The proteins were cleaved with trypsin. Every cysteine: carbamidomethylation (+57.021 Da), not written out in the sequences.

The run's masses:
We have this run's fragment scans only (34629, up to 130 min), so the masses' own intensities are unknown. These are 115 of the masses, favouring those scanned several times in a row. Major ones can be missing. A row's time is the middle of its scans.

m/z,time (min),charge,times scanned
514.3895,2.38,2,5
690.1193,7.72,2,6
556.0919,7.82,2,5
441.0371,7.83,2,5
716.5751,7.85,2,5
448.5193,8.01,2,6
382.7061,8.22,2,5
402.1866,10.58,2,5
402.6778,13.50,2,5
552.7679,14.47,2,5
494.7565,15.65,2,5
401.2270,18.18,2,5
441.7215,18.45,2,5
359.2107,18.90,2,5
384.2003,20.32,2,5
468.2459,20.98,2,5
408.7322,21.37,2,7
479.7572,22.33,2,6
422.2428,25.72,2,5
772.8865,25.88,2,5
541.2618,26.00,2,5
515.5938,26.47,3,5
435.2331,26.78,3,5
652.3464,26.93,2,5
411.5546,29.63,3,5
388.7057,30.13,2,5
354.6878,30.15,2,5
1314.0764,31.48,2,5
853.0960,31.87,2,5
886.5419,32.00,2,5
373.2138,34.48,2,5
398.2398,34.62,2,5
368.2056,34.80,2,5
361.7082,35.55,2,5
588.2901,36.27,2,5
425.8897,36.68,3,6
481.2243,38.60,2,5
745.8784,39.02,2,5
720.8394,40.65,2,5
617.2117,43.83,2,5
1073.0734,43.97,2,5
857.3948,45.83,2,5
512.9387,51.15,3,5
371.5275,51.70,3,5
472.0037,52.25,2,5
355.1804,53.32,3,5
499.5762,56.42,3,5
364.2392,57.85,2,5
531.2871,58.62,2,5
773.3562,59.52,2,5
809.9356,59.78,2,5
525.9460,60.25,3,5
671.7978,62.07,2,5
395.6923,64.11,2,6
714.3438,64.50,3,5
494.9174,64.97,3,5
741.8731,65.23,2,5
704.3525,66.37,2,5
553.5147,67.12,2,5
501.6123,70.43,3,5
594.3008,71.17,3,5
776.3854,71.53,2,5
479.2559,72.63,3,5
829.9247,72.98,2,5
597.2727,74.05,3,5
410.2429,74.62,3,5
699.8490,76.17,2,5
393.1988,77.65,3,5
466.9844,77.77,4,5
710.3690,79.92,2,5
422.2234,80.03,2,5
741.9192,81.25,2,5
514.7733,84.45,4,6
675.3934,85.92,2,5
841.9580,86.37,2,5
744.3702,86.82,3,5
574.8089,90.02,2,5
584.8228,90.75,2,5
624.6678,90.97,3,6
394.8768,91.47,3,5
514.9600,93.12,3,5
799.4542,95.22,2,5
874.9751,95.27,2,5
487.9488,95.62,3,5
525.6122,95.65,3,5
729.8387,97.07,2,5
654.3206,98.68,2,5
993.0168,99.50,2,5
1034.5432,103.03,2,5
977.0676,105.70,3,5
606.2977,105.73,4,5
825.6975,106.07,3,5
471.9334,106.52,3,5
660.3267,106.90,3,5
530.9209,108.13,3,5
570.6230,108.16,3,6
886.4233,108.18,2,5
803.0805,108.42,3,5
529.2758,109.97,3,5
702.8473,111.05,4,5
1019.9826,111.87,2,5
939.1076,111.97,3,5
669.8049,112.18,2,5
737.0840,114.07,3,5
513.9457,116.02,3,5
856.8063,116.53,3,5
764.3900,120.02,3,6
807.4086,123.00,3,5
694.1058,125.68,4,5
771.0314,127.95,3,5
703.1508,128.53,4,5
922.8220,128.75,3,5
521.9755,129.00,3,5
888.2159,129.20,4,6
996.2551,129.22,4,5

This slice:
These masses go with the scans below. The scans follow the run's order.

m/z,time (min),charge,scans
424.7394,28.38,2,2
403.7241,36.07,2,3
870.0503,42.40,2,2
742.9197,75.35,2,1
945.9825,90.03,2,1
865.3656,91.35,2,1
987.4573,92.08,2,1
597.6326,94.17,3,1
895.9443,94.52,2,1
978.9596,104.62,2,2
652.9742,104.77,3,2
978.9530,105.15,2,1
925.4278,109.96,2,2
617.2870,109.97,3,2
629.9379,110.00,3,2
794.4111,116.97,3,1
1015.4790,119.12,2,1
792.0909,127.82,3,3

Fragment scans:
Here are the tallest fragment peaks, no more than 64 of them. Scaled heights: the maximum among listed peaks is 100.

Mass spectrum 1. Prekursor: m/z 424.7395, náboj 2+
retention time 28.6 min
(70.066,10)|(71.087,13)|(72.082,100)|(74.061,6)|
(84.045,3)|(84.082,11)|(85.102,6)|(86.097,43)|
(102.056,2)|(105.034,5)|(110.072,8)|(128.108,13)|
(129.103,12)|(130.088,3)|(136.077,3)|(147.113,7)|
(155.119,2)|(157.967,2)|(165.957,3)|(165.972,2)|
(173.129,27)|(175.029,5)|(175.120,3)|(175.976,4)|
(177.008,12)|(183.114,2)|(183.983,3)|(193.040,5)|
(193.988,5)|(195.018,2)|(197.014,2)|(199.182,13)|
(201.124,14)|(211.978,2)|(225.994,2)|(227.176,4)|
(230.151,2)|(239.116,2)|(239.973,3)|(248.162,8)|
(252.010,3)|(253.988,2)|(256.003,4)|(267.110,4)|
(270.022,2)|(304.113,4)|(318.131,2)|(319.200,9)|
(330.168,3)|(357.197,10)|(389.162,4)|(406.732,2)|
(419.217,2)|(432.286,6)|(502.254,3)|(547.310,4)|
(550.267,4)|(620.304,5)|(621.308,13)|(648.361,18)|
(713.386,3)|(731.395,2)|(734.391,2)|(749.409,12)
Peak identities: 147.113 is y1 +K, 248.162 is y2 +T, 319.200 is y3 +A, 432.286 is y4 +I, 547.310 is y5 +D, 648.361 is y6 +T, 749.409 is y7 +T, 201.124 is b2 +VT, 129.103 is y1-H2O, 130.088 is y1-NH3, 230.151 is y2-H2O, 731.395 is y7-H2O, 183.114 is b2-H2O, 173.129 is a2, 318.131 is int(TTD), 330.168 is int(TDI), 72.082 is imm V, 74.061 is imm T, 84.082 is imm K-NH3, 86.097 is imm L/I
What it could be:
1. VTTDIATK (prob. 99%)

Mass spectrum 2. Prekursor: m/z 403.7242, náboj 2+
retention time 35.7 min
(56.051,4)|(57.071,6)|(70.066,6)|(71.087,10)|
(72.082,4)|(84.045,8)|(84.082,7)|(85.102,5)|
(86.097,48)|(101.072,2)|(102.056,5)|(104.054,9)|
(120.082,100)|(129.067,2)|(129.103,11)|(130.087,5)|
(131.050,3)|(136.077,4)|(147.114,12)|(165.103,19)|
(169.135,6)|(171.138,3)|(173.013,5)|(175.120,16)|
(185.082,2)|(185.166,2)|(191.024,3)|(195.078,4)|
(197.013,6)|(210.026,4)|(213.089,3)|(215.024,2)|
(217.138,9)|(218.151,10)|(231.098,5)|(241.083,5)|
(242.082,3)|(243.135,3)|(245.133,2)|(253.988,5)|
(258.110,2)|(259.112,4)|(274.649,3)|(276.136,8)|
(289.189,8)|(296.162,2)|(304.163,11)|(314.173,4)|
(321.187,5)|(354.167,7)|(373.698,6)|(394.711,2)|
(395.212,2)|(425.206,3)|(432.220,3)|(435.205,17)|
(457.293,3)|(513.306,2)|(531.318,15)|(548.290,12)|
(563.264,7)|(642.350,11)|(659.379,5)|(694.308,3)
Peak identities: 147.114 is y1 +K, 218.151 is y2 +A, 289.189 is y3 +A, 531.318 is y5 +EL, 659.379 is y6 +Q, 276.136 is b2 +FQ, 129.103 is y1-H2O, 130.087 is y1-NH3, 513.306 is y5-H2O, 642.350 is y6-NH3, 321.187 is y6-H2O++, 259.112 is b2-NH3, 395.212 is prec-NH3++, 243.135 is int(EL), 258.110 is int(QE), 296.162 is int(ELA-H2O), 314.173 is int(ELA), 84.045 is imm E-H2O, 84.082 is imm K-NH3, 86.097 is imm L/I, 101.072 is imm Q, 102.056 is imm E, 120.082 is imm F
What it could be:
1. FQELAAK (prob. 95%)

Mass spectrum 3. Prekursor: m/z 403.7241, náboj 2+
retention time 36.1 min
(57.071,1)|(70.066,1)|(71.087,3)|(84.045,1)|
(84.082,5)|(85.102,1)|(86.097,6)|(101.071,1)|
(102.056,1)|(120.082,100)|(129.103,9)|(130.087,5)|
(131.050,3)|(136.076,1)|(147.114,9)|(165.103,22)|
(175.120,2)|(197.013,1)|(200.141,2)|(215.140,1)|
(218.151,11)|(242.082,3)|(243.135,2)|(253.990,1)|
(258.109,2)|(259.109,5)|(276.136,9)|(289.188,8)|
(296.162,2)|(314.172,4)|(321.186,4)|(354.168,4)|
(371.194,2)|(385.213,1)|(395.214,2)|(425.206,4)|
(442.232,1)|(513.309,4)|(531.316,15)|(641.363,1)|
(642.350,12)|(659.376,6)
Same precursor as scan 2 and at about the same time. Shared peaks include scan 2's b2, y1, y2, y3, y5 and y6.
Peak identities: 147.114 is y1 +K, 218.151 is y2 +A, 289.188 is y3 +A, 531.316 is y5 +EL, 659.376 is y6 +Q, 276.136 is b2 +FQ, 129.103 is y1-H2O, 130.087 is y1-NH3, 200.141 is y2-H2O, 513.309 is y5-H2O, 641.363 is y6-H2O, 642.350 is y6-NH3, 321.186 is y6-H2O++, 259.109 is b2-NH3, 395.214 is prec-NH3++, 215.140 is int(EL-CO), 243.135 is int(EL), 258.109 is int(QE), 296.162 is int(ELA-H2O), 314.172 is int(ELA), 371.194 is int(QEL), 385.213 is int(ELAA), 442.232 is int(QELA), 84.045 is imm E-H2O, 84.082 is imm K-NH3, 86.097 is imm L/I, 101.071 is imm Q, 102.056 is imm E, 120.082 is imm F
What it could be:
1. FQELAAK (prob. 99%)

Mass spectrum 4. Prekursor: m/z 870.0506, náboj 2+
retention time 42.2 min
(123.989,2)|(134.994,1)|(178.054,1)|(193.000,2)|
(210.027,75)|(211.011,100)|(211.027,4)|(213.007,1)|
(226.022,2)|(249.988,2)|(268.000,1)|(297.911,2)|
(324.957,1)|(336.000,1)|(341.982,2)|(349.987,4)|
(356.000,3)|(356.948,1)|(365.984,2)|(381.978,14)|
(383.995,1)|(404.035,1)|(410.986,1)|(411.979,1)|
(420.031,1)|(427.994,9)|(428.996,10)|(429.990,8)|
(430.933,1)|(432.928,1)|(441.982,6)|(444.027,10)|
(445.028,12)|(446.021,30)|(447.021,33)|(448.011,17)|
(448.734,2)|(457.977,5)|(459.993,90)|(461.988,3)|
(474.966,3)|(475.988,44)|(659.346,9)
Peak identities: nothing assigned
What it could be: unidentified

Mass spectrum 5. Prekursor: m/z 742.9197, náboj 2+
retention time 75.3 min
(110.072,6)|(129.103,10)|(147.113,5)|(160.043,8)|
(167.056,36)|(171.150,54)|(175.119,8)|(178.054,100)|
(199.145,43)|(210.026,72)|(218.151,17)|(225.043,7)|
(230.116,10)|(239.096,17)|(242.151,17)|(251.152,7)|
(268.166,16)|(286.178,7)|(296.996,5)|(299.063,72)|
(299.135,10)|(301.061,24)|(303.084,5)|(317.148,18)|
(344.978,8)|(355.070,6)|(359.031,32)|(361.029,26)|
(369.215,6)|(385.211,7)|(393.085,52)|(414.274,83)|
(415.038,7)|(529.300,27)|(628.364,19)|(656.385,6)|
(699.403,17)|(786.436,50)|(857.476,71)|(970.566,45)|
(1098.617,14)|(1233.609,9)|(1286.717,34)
Peak identities: 147.113 is y1 +K, 218.151 is y2 +A, 414.274 is y4 +PV, 529.300 is y5 +D, 970.566 is y10, 1098.617 is y11 +Q, 1286.717 is y13 +ST, 199.145 is b2 +VV, 286.178 is b3 +S, 628.364 is b6 +TQL, 699.403 is b7 +A, 786.436 is b8 +S, 857.476 is b9 +A, 129.103 is y1-H2O, 385.211 is y8-NH3++, 268.166 is b3-H2O, 369.215 is b4-H2O, 171.150 is a2, 230.116 is int(TQ), 242.151 is int(QL), 299.135 is int(STQ-H2O), 317.148 is int(STQ)
What it could be:
1. VVSTQLASAVDPVAK (prob. 99%)

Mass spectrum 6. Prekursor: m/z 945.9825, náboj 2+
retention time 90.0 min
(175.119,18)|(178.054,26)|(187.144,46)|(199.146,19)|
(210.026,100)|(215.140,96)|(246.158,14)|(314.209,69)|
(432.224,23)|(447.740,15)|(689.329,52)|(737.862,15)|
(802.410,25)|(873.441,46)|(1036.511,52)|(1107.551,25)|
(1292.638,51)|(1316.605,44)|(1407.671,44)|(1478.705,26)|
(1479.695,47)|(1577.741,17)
Peak identities: 175.119 is y1 +R, 246.158 is y2 +A, 432.224 is y4 +GE, 689.329 is y7 +AAD, 802.410 is y8 +I, 873.441 is y9 +A, 1036.511 is y10 +Y, 1107.551 is y11 +A, 1292.638 is y13 +GQ, 1407.671 is y14 +D, 1478.705 is y15 +A, 1577.741 is y16 +V, 215.140 is b2 +TI, 314.209 is b3 +V, 187.144 is a2, 199.146 is int(VV)
What it could be:
1. TIVVADGQAYAIAADGEAR (prob. 99%)

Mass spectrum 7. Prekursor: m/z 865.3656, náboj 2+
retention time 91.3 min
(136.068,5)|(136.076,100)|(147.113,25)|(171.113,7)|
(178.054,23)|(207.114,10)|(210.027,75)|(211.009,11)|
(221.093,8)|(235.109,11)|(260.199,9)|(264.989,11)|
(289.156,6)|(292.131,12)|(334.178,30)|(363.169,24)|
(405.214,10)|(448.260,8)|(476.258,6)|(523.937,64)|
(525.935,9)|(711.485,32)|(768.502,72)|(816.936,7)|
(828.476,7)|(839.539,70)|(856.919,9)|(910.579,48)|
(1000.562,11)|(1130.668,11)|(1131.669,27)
Peak identities: nothing assigned
What it could be: none found

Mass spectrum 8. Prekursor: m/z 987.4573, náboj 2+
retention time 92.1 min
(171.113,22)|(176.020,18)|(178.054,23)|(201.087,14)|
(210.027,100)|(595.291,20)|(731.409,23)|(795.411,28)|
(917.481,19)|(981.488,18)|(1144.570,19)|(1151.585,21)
Peak identities: 595.291 is y5, 795.411 is y7 +SI, 981.488 is y8 +W, 171.113 is b2 +VA, 731.409 is y7-CH4SO, 917.481 is y8-CH4SO, 1151.585 is y10-CH4SO
What it could be:
1. VAEASDNAAYWSIATTM(+15.99)R with an M+1 precursor (prob. 60%)

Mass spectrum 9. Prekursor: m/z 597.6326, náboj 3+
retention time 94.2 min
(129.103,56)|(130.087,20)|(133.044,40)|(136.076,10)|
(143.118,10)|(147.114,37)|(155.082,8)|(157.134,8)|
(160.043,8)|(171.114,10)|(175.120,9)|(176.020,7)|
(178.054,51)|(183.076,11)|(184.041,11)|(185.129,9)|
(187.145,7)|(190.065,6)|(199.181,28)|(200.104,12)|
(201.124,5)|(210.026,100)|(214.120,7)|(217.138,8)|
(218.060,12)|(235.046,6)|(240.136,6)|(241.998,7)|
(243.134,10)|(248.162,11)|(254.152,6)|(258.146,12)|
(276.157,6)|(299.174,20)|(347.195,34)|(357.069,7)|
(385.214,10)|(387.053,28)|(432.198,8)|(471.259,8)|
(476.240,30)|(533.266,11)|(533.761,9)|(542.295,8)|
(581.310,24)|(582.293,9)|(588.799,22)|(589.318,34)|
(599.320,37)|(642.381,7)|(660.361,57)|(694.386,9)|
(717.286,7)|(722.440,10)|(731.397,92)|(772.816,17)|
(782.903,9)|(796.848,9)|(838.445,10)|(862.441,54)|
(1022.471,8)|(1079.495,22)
Peak identities: 147.114 is y1 +K, 276.157 is y2 +E, 347.195 is y3 +A, 476.240 is y4 +E, 589.318 is y5 +L, 660.361 is y6 +A, 731.397 is y7 +A, 862.441 is y8 +M, 1022.471 is y9 +C, 1079.495 is y10 +G, 200.104 is b2 +QA, 299.174 is b3 +V, 471.259 is b5 +TA, 542.295 is b6 +A, 599.320 is b7 +G, 129.103 is y1-H2O, 130.087 is y1-NH3, 258.146 is y2-H2O, 183.076 is b2-NH3, 581.310 is b7-H2O, 582.293 is b7-NH3, 694.386 is b8-H2O, 143.118 is int(AV-CO), 157.134 is int(AL-CO), 171.114 is int(AV), 185.129 is int(AL), 190.065 is int(GC-CO), 201.124 is int(VT), 218.060 is int(GC), 243.134 is int(LE), 385.214 is int(AALE), 133.044 is imm C(cam)
What it could be:
1. QAVTAAGLGCMAALEAEK (prob. 99%)

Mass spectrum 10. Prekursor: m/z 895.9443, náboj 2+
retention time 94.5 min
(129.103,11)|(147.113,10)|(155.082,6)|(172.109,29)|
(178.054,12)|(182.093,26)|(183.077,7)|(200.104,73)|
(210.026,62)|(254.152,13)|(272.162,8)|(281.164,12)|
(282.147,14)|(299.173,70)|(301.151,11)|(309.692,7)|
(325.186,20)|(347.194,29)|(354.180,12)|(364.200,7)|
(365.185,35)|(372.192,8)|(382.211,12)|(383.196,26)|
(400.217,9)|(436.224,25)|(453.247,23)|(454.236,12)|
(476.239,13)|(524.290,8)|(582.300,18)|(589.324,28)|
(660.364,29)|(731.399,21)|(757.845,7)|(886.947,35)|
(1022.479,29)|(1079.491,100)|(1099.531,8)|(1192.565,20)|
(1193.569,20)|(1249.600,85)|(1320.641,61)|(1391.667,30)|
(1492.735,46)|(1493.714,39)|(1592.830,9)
Same neutral mass as scan 9, in a different charge state and at about the same time. The peaks in common include scan 9's y1, y3, y4, y5, y6, y7, y9 and y10.
Peak identities: 147.113 is y1 +K, 347.194 is y3 +AE, 476.239 is y4 +E, 589.324 is y5 +L, 660.364 is y6 +A, 731.399 is y7 +A, 1022.479 is y9 +CM, 1079.491 is y10 +G, 1192.565 is y11 +L, 1249.600 is y12 +G, 1320.641 is y13 +A, 1391.667 is y14 +A, 1492.735 is y15 +T, 200.104 is b2 +QA, 299.173 is b3 +V, 400.217 is b4 +T, 129.103 is y1-H2O, 182.093 is b2-H2O, 183.077 is b2-NH3, 281.164 is b3-H2O, 282.147 is b3-NH3, 382.211 is b4-H2O, 383.196 is b4-NH3, 453.247 is b5-H2O, 454.236 is b5-NH3, 524.290 is b6-H2O, 582.300 is b7-NH3, 172.109 is a2, 886.947 is prec-H2O++, 254.152 is int(AVT-H2O), 272.162 is int(AVT), 301.151 is int(TAAG), 1193.569 is y11 isotope
What it could be:
1. QAVTAAGLGCMAALEAEK (prob. 99%)

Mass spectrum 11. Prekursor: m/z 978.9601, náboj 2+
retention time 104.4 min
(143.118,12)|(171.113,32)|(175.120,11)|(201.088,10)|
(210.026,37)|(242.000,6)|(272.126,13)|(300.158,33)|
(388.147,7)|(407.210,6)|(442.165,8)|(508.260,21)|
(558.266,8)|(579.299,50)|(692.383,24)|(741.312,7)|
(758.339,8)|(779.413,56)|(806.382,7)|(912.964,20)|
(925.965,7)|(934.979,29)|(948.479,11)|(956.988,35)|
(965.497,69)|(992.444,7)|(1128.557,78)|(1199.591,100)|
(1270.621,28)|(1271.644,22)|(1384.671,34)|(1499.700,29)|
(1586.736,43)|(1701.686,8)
Peak identities: 175.120 is y1 +R, 407.210 is y3 +TM, 508.260 is y4 +T, 579.299 is y5 +A, 692.383 is y6 +I, 779.413 is y7 +S, 965.497 is y8 +W, 1128.557 is y9 +Y, 1199.591 is y10 +A, 1270.621 is y11 +A, 1384.671 is y12 +N, 1499.700 is y13 +D, 1586.736 is y14 +S, 171.113 is b2 +VA, 300.158 is b3 +E, 758.339 is b8, 992.444 is b10 +AY, 948.479 is y8-NH3, 741.312 is b8-NH3, 143.118 is a2, 201.088 is int(AE), 272.126 is int(AEA), 388.147 is int(ASDN)
What it could be:
1. VAEASDNAAYWSIATTMR (prob. 99%)

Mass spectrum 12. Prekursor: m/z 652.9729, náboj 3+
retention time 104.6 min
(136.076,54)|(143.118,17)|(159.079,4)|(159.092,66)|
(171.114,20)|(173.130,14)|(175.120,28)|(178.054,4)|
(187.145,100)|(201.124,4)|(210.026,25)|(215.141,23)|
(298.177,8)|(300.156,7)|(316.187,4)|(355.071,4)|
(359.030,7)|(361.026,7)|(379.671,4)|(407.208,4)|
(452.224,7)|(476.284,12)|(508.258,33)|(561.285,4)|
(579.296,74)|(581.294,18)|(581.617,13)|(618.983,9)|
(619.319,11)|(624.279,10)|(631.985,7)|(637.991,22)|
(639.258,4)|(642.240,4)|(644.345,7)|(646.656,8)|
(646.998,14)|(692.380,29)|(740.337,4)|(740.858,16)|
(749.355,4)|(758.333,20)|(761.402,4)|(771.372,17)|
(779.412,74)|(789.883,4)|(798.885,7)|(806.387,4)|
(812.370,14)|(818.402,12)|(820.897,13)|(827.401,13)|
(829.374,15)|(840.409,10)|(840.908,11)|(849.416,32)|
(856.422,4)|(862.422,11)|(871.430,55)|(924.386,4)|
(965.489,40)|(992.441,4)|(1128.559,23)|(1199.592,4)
Same neutral mass as scan 11, in a different charge state and at about the same time. Recurring here: scan 11's y3, y4, y5, y6, y7, y8, y9 and y10.
Peak identities: 175.120 is y1 +R, 407.208 is y3 +TM, 508.258 is y4 +T, 579.296 is y5 +A, 692.380 is y6 +I, 779.412 is y7 +S, 965.489 is y8 +W, 1128.559 is y9 +Y, 1199.592 is y10 +A, 171.114 is b2 +VA, 300.156 is b3 +E, 758.333 is b8, 829.374 is b9 +A, 992.441 is b10 +Y, 561.285 is y5-H2O, 761.402 is y7-H2O, 143.118 is a2, 173.130 is int(SI-CO), 201.124 is int(SI), 136.076 is imm Y, 159.092 is imm W
What it could be:
1. VAEASDNAAYWSIATTMR (prob. 99%)

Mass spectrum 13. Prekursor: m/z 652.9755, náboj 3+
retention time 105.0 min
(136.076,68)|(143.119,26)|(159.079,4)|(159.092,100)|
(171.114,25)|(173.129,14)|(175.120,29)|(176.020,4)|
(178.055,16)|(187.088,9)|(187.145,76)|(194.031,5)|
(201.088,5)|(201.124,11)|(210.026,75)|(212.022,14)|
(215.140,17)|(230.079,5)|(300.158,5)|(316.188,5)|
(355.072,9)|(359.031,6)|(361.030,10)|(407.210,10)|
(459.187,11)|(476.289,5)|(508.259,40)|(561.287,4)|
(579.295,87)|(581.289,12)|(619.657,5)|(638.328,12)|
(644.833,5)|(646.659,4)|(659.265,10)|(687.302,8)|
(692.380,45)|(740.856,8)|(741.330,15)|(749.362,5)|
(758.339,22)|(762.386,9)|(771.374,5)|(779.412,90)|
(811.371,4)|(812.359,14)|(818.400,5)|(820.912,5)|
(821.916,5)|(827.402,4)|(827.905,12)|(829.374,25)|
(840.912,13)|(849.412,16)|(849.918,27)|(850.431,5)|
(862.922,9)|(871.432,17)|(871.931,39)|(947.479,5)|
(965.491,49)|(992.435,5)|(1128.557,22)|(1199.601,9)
Same neutral mass as scan 11, at another charge. The peaks in common include scan 11's y3, y4, y5, y6, y7, y8, y9 and y10.
Peak identities: 175.120 is y1 +R, 407.210 is y3 +TM, 508.259 is y4 +T, 579.295 is y5 +A, 692.380 is y6 +I, 779.412 is y7 +S, 965.491 is y8 +W, 1128.557 is y9 +Y, 1199.601 is y10 +A, 171.114 is b2 +VA, 300.158 is b3 +E, 687.302 is b7, 758.339 is b8 +A, 829.374 is b9 +A, 992.435 is b10 +Y, 561.287 is y5-H2O, 762.386 is y7-NH3, 947.479 is y8-H2O, 143.119 is a2, 159.079 is int(AS), 173.129 is int(SI-CO), 201.088 is int(AE), 201.124 is int(SI), 230.079 is int(DN), 136.076 is imm Y, 159.092 is imm W
What it could be:
1. VAEASDNAAYWSIATTMR (prob. 99%)

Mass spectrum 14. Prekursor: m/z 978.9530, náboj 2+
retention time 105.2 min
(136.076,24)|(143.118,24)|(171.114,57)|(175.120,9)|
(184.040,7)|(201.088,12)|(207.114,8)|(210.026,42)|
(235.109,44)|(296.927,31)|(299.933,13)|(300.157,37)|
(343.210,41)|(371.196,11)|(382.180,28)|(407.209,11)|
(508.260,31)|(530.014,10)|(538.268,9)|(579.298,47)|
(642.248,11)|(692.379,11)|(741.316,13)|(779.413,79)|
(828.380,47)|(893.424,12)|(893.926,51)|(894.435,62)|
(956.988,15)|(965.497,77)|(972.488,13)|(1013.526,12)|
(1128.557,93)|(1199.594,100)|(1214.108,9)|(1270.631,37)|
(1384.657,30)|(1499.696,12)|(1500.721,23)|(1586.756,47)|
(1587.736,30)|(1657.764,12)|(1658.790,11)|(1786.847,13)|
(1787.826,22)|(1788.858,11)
The same neutral mass as scan 12, at another charge. Recurring here: scan 12's y3, y4, y5, y6, y7, y8, y9 and y10.
Peak identities: 175.120 is y1 +R, 407.209 is y3 +TM, 508.260 is y4 +T, 579.298 is y5 +A, 692.379 is y6 +I, 779.413 is y7 +S, 965.497 is y8 +W, 1128.557 is y9 +Y, 1199.594 is y10 +A, 1270.631 is y11 +A, 1499.696 is y13 +DN, 1657.764 is y15 +AS, 171.114 is b2 +VA, 300.157 is b3 +E, 371.196 is b4 +A, 741.316 is b8-NH3, 143.118 is a2, 201.088 is int(AE), 207.114 is int(AY-CO), 235.109 is int(AY), 136.076 is imm Y
What it could be:
1. VAEASDNAAYWSIATTMR (prob. 90%)

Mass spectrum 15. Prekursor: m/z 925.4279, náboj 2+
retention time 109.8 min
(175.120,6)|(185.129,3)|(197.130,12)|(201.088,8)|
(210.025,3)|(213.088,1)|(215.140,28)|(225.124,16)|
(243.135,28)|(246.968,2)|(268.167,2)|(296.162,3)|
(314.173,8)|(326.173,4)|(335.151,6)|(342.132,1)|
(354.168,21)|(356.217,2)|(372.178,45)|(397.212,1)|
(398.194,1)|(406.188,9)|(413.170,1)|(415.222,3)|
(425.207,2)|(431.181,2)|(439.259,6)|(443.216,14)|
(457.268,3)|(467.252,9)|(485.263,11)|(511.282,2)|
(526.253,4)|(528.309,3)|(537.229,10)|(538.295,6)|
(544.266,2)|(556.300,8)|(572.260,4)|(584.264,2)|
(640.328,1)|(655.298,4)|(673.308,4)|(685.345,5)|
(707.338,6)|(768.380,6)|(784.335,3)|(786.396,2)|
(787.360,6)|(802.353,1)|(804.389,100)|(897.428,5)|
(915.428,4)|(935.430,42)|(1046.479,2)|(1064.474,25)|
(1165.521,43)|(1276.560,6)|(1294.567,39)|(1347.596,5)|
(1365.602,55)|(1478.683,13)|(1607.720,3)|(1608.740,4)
Peak identities: 175.120 is y1 +R, 335.151 is y2 +C, 406.188 is y3 +A, 537.229 is y4 +M, 707.338 is y6 +GL, 804.389 is y7 +P, 935.430 is y8 +M, 1064.474 is y9 +E, 1165.521 is y10 +T, 1294.567 is y11 +E, 1365.602 is y12 +A, 1478.683 is y13 +I, 1607.720 is y14 +E, 243.135 is b2 +EI, 372.178 is b3 +E, 485.263 is b4 +I, 556.300 is b5 +A, 685.345 is b6 +E, 786.396 is b7 +T, 915.428 is b8 +E, 1046.479 is b9 +M, 787.360 is y7-NH3, 1276.560 is y11-H2O, 1347.596 is y12-H2O, 225.124 is b2-H2O, 354.168 is b3-H2O, 467.252 is b4-H2O, 538.295 is b5-H2O, 768.380 is b7-H2O, 897.428 is b8-H2O, 215.140 is a2, 457.268 is a4, 528.309 is a5, 185.129 is int(IA), 201.088 is int(AE), 268.167 is int(PGL), 296.162 is int(EIA-H2O), 314.173 is int(EIA), 356.217 is int(IEI), 415.222 is int(IAET), 431.181 is int(AETE), 443.216 is int(EIAE)
What it could be:
1. EIEIAETEMPGLMACR (prob. 99%)

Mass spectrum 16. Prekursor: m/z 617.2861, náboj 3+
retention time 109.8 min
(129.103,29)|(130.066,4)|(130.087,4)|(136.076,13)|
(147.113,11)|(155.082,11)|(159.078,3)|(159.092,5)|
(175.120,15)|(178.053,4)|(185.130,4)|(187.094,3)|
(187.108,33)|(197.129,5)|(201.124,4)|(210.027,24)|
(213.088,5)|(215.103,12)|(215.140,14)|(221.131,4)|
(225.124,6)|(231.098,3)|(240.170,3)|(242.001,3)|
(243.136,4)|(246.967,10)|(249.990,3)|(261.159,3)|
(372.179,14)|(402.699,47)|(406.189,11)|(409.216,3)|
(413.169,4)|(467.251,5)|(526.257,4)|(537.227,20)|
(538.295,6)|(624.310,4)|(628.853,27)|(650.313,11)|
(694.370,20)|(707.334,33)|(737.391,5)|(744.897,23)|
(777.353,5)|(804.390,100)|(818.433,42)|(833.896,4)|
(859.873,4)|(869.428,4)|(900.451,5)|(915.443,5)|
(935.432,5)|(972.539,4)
The same neutral mass as scan 15, at another charge and at about the same time. Shared peaks include scan 15's b3, b8, y1, y3, y4, y6, y7 and y8.
Peak identities: 175.120 is y1 +R, 406.189 is y3 +AC, 537.227 is y4 +M, 650.313 is y5 +L, 707.334 is y6 +G, 804.390 is y7 +P, 402.699 is y7++, 935.432 is y8 +M, 243.136 is b2 +EI, 372.179 is b3 +E, 915.443 is b8, 225.124 is b2-H2O, 467.251 is b4-H2O, 538.295 is b5-H2O, 215.140 is a2, 155.082 is int(PG), 185.130 is int(IA), 213.088 is int(ET-H2O), 231.098 is int(ET)
What it could be:
1. EIEIAETEMPGLMACR (prob. 99%)

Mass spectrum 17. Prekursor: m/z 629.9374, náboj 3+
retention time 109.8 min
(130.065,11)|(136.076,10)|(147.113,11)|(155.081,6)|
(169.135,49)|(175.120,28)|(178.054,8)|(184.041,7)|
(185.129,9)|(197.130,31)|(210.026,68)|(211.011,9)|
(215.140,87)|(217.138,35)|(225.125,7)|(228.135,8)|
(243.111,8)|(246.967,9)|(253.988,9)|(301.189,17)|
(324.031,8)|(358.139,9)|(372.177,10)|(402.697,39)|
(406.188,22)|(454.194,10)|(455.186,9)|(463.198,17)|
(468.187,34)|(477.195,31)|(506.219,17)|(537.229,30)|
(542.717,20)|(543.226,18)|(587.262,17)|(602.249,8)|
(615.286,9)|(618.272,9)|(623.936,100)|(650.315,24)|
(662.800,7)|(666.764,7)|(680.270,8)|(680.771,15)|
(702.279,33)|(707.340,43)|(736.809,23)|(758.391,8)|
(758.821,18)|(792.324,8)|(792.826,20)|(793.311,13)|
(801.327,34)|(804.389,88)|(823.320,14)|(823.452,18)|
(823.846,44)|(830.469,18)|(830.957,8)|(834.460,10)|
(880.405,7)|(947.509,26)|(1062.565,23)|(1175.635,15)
Compared with scan 15, this peptide measures about 37.95 Da heavier. Shared peaks include that scan's b3, y1, y3, y4, y6 and y7.
Peak identities: 175.120 is y1 +R, 406.188 is y3 +AC, 537.229 is y4 +M, 650.315 is y5 +L, 707.340 is y6 +G, 804.389 is y7 +P, 402.697 is y7++, 666.764 is y11++, 702.279 is y12++ +A, 758.821 is y13++ +I, 506.219 is y13+++, 372.177 is b3 +EIE, 225.125 is b2-H2O, 215.140 is a2, 623.936 is prec-H2O+++
What it could be:
1. EIEIAETEMPGLMACR, carrying a calcium ion in place of two protons (+37.947 Da) at an undetermined site (prob. 90%)

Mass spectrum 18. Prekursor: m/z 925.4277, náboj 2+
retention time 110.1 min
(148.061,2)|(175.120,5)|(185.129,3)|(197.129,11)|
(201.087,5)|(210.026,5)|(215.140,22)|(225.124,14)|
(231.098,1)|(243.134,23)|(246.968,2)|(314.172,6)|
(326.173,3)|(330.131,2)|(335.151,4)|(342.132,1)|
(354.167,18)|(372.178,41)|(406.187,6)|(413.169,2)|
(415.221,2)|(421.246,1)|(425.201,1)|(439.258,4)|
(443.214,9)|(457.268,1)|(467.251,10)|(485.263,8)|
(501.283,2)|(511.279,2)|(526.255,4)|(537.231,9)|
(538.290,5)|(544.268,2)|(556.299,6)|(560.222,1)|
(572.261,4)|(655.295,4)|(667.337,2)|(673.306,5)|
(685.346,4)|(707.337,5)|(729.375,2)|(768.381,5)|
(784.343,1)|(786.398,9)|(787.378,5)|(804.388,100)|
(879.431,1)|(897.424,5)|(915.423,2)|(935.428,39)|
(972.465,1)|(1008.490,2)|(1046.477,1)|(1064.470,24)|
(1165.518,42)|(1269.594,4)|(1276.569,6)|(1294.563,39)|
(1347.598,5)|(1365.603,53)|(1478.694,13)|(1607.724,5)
Same precursor as scan 15 and at about the same time. Shared peaks include scan 15's y7, y8, y9, y10, y11, y12, y13 and y14.
Peak identities: 175.120 is y1 +R, 335.151 is y2 +C, 406.187 is y3 +A, 537.231 is y4 +M, 707.337 is y6 +GL, 804.388 is y7 +P, 935.428 is y8 +M, 1064.470 is y9 +E, 1165.518 is y10 +T, 1294.563 is y11 +E, 1365.603 is y12 +A, 1478.694 is y13 +I, 1607.724 is y14 +E, 243.134 is b2 +EI, 372.178 is b3 +E, 485.263 is b4 +I, 556.299 is b5 +A, 685.346 is b6 +E, 786.398 is b7 +T, 1046.477 is b9 +EM, 1347.598 is y12-H2O, 225.124 is b2-H2O, 354.167 is b3-H2O, 467.251 is b4-H2O, 538.290 is b5-H2O, 667.337 is b6-H2O, 768.381 is b7-H2O, 897.424 is b8-H2O, 215.140 is a2, 457.268 is a4, 185.129 is int(IA), 201.087 is int(AE), 231.098 is int(ET), 314.172 is int(EIA), 415.221 is int(IAET), 443.214 is int(EIAE)
What it could be:
1. EIEIAETEMPGLMACR (prob. 99%)

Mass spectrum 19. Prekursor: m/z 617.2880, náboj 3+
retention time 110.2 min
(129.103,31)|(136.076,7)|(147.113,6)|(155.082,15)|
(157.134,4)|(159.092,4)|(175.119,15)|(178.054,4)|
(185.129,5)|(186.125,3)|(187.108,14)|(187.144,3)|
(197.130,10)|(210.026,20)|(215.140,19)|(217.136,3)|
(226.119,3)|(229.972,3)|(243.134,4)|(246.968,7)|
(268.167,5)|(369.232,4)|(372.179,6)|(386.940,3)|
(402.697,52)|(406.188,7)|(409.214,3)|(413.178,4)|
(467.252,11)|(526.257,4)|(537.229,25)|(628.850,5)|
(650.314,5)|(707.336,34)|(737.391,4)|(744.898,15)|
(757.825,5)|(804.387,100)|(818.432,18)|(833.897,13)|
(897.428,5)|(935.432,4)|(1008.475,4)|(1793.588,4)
The same neutral mass as scan 15, at another charge and at about the same time. The peaks in common include scan 15's b2, b3, y1, y3, y4, y6, y7 and y8.
Peak identities: 175.119 is y1 +R, 406.188 is y3 +AC, 537.229 is y4 +M, 650.314 is y5 +L, 707.336 is y6 +G, 804.387 is y7 +P, 402.697 is y7++, 935.432 is y8 +M, 243.134 is b2 +EI, 372.179 is b3 +E, 467.252 is b4-H2O, 897.428 is b8-H2O, 215.140 is a2, 155.082 is int(PG), 157.134 is int(IA-CO), 185.129 is int(IA), 268.167 is int(PGL)
What it could be:
1. EIEIAETEMPGLMACR (prob. 99%)

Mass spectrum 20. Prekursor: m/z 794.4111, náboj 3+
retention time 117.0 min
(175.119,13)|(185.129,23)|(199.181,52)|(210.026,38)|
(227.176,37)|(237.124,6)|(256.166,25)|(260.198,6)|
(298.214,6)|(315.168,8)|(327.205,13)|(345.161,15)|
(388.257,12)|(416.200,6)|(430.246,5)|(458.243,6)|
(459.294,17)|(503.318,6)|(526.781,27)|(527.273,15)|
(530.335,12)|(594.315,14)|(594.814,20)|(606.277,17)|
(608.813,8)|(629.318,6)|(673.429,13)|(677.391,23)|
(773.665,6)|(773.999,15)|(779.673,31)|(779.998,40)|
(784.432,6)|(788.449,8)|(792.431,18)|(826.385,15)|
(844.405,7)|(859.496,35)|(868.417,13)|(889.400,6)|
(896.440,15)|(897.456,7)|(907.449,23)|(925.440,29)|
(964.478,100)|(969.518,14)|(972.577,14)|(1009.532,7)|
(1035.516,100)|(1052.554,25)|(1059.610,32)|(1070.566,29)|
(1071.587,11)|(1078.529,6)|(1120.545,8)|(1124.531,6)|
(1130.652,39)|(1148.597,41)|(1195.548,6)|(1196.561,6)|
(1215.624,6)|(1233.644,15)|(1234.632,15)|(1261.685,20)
Peak identities: 260.198 is y2 +LK, 388.257 is y3 +Q, 459.294 is y4 +A, 530.335 is y5 +A, 792.431 is y7 +DF, 907.449 is y8 +D, 964.478 is y9 +G, 1035.516 is y10 +A, 1148.597 is y11 +L, 227.176 is b2 +IL, 298.214 is b3 +A, 784.432 is b7, 969.518 is b9 +AN, 1070.566 is b10 +T, 1233.644 is b11 +Y, 1052.554 is b10-H2O, 526.781 is b10-H2O++, 527.273 is b10-NH3++, 1215.624 is b11-H2O, 608.813 is b11-NH3++, 844.405 is b16-NH3++, 199.181 is a2, 185.129 is int(LA), 315.168 is int(ADK)
What it could be:
1. ILADKGWANTYLAGDDFAAQLK (prob. 99%)

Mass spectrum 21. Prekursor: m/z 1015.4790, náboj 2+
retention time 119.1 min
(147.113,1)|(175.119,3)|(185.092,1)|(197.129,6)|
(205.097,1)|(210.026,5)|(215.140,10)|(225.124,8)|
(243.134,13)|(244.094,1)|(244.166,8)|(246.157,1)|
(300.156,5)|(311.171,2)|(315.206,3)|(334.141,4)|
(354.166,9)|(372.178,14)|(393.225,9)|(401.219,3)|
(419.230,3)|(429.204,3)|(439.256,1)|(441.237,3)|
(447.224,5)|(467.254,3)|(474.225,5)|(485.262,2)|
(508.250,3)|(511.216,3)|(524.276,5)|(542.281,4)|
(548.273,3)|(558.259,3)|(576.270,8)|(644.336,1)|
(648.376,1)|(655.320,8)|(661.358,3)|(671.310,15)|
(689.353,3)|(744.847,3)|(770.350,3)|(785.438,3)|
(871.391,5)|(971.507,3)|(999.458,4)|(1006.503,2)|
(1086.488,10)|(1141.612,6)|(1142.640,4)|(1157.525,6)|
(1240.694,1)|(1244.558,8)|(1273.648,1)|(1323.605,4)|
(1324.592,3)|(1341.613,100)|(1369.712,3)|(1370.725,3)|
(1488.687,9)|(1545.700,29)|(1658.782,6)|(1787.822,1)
Peak identities: 175.119 is y1 +R, 246.157 is y2 +A, 393.225 is y3 +F, 508.250 is y4 +D, 655.320 is y5 +F, 770.350 is y6 +D, 871.391 is y7 +T, 999.458 is y8 +Q, 1086.488 is y9 +S, 1157.525 is y10 +A, 1244.558 is y11 +S, 1341.613 is y12 +P, 671.310 is y12++, 1488.687 is y13 +F, 744.847 is y13++, 1545.700 is y14 +G, 1658.782 is y15 +I, 1787.822 is y16 +E, 243.134 is b2 +EI, 372.178 is b3 +E, 485.262 is b4 +I, 542.281 is b5 +G, 689.353 is b6 +F, 1323.605 is y12-H2O, 1324.592 is y12-NH3, 225.124 is b2-H2O, 354.166 is b3-H2O, 467.254 is b4-H2O, 524.276 is b5-H2O, 215.140 is a2, 661.358 is a6, 185.092 is int(PS), 205.097 is int(GF), 300.156 is int(EIG), 334.141 is int(DFA), 447.224 is int(EIGF)
What it could be:
1. EIEIGFPSASQTDFDFAR (prob. 99%)
Probably mixed in: EGGLDGMEVGIWHGLYAPK (2+), giving 147.113 is y1, 244.094 is b3, 244.166 is y2, 315.206 is y3, 648.376 is y6, 785.438 is y7, 971.507 is y8, 1141.612 is y10, 1240.694 is y11

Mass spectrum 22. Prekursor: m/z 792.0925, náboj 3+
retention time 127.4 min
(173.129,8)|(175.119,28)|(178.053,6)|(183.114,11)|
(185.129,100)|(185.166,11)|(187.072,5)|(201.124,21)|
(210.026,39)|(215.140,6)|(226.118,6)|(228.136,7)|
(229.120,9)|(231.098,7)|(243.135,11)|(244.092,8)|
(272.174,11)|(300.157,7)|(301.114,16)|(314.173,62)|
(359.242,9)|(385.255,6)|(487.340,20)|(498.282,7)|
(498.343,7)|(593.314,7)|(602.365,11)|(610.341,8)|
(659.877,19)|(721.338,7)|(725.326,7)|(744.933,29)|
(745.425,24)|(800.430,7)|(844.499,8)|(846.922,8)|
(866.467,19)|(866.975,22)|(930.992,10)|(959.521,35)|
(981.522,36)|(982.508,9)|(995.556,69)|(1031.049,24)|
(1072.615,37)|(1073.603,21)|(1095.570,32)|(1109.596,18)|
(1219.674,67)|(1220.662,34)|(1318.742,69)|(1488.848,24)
Peak identities: 175.119 is y1 +R, 359.242 is y3 +IA, 487.340 is y4 +K, 602.365 is y5 +D, 844.499 is y7 +EI, 959.521 is y8 +D, 1072.615 is y9 +L, 1219.674 is y10 +F, 610.341 is y10++, 1318.742 is y11 +V, 659.877 is y11++, 1488.848 is y13 +GI, 744.933 is y13++, 866.467 is y15++ +NE, 930.992 is y16++ +E, 981.522 is y17++ +T, 1031.049 is y18++ +V, 1095.570 is y19++ +E, 185.129 is b2 +AL, 314.173 is b3 +E, 173.129 is int(VT-CO), 183.114 is int(VT-H2O), 187.072 is int(EG), 201.124 is int(VT), 215.140 is int(LE-CO), 229.120 is int(EV), 231.098 is int(TE), 243.135 is int(LE), 244.092 is int(EN), 300.157 is int(EGI), 301.114 is int(NEG), 866.975 is y15++ isotope
What it could be:
1. ALEVTENEGIVFLDEIDKIAR (prob. 90%)

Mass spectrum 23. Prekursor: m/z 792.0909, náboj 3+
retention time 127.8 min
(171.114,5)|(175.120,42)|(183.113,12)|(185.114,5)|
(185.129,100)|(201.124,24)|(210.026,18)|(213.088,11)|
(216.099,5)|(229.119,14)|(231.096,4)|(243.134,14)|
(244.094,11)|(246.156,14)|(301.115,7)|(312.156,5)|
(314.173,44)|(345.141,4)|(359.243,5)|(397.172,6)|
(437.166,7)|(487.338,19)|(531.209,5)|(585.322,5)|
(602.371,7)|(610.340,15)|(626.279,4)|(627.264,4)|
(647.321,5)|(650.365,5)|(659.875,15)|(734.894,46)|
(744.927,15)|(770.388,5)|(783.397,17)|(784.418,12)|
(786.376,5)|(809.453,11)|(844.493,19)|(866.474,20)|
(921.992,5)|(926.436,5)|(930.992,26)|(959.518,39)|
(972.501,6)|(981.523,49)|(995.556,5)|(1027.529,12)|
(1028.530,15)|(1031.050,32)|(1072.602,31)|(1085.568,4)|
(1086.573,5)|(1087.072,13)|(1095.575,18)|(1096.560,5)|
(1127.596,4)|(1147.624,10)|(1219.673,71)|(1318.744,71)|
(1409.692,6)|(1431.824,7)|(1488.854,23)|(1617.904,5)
Same precursor as scan 22 and at about the same time. Recurring here: scan 22's y11++, y13, y13++, y15++, y16++, y17++, y18++ and y19++.
Peak identities: 175.120 is y1 +R, 246.156 is y2 +A, 359.243 is y3 +I, 487.338 is y4 +K, 602.371 is y5 +D, 844.493 is y7 +EI, 959.518 is y8 +D, 1072.602 is y9 +L, 1219.673 is y10 +F, 610.340 is y10++, 1318.744 is y11 +V, 659.875 is y11++, 1431.824 is y12 +I, 1488.854 is y13 +G, 744.927 is y13++, 1617.904 is y14 +E, 809.453 is y14++, 866.474 is y15++ +N, 930.992 is y16++ +E, 981.523 is y17++ +T, 1031.050 is y18++ +V, 1095.575 is y19++ +E, 185.129 is b2 +AL, 314.173 is b3 +E, 921.992 is y16-H2O++, 972.501 is y17-H2O++, 1086.573 is y19-H2O++, 1087.072 is y19-NH3++, 171.114 is int(GI), 183.113 is int(VT-H2O), 201.124 is int(VT), 213.088 is int(TE-H2O), 216.099 is int(EN-CO), 229.119 is int(EV), 231.096 is int(TE), 243.134 is int(LE), 244.094 is int(EN), 301.115 is int(NEG), 345.141 is int(TEN)
What it could be:
1. ALEVTENEGIVFLDEIDKIAR (prob. 99%)

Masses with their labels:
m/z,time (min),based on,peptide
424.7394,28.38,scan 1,VTTDIATK
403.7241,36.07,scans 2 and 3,FQELAAK
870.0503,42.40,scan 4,not assigned
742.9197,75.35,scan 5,VVSTQLASAVDPVAK
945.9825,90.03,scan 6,TIVVADGQAYAIAADGEAR
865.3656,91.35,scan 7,not assigned
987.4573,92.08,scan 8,VAEASDNAAYWSIATTM(+15.99)R with an M+1 precursor (uncertain)
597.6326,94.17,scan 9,QAVTAAGLGCMAALEAEK
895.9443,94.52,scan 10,QAVTAAGLGCMAALEAEK
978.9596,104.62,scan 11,VAEASDNAAYWSIATTMR
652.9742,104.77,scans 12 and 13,VAEASDNAAYWSIATTMR
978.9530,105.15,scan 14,VAEASDNAAYWSIATTMR
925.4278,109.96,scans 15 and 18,EIEIAETEMPGLMACR
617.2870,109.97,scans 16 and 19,EIEIAETEMPGLMACR
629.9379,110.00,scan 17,EIEIAETEMPGLMACR + a calcium ion in place of two protons (+37.947 Da) (site open)
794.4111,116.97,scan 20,ILADKGWANTYLAGDDFAAQLK
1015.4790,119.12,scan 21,EIEIGFPSASQTDFDFAR
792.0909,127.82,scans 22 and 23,ALEVTENEGIVFLDEIDKIAR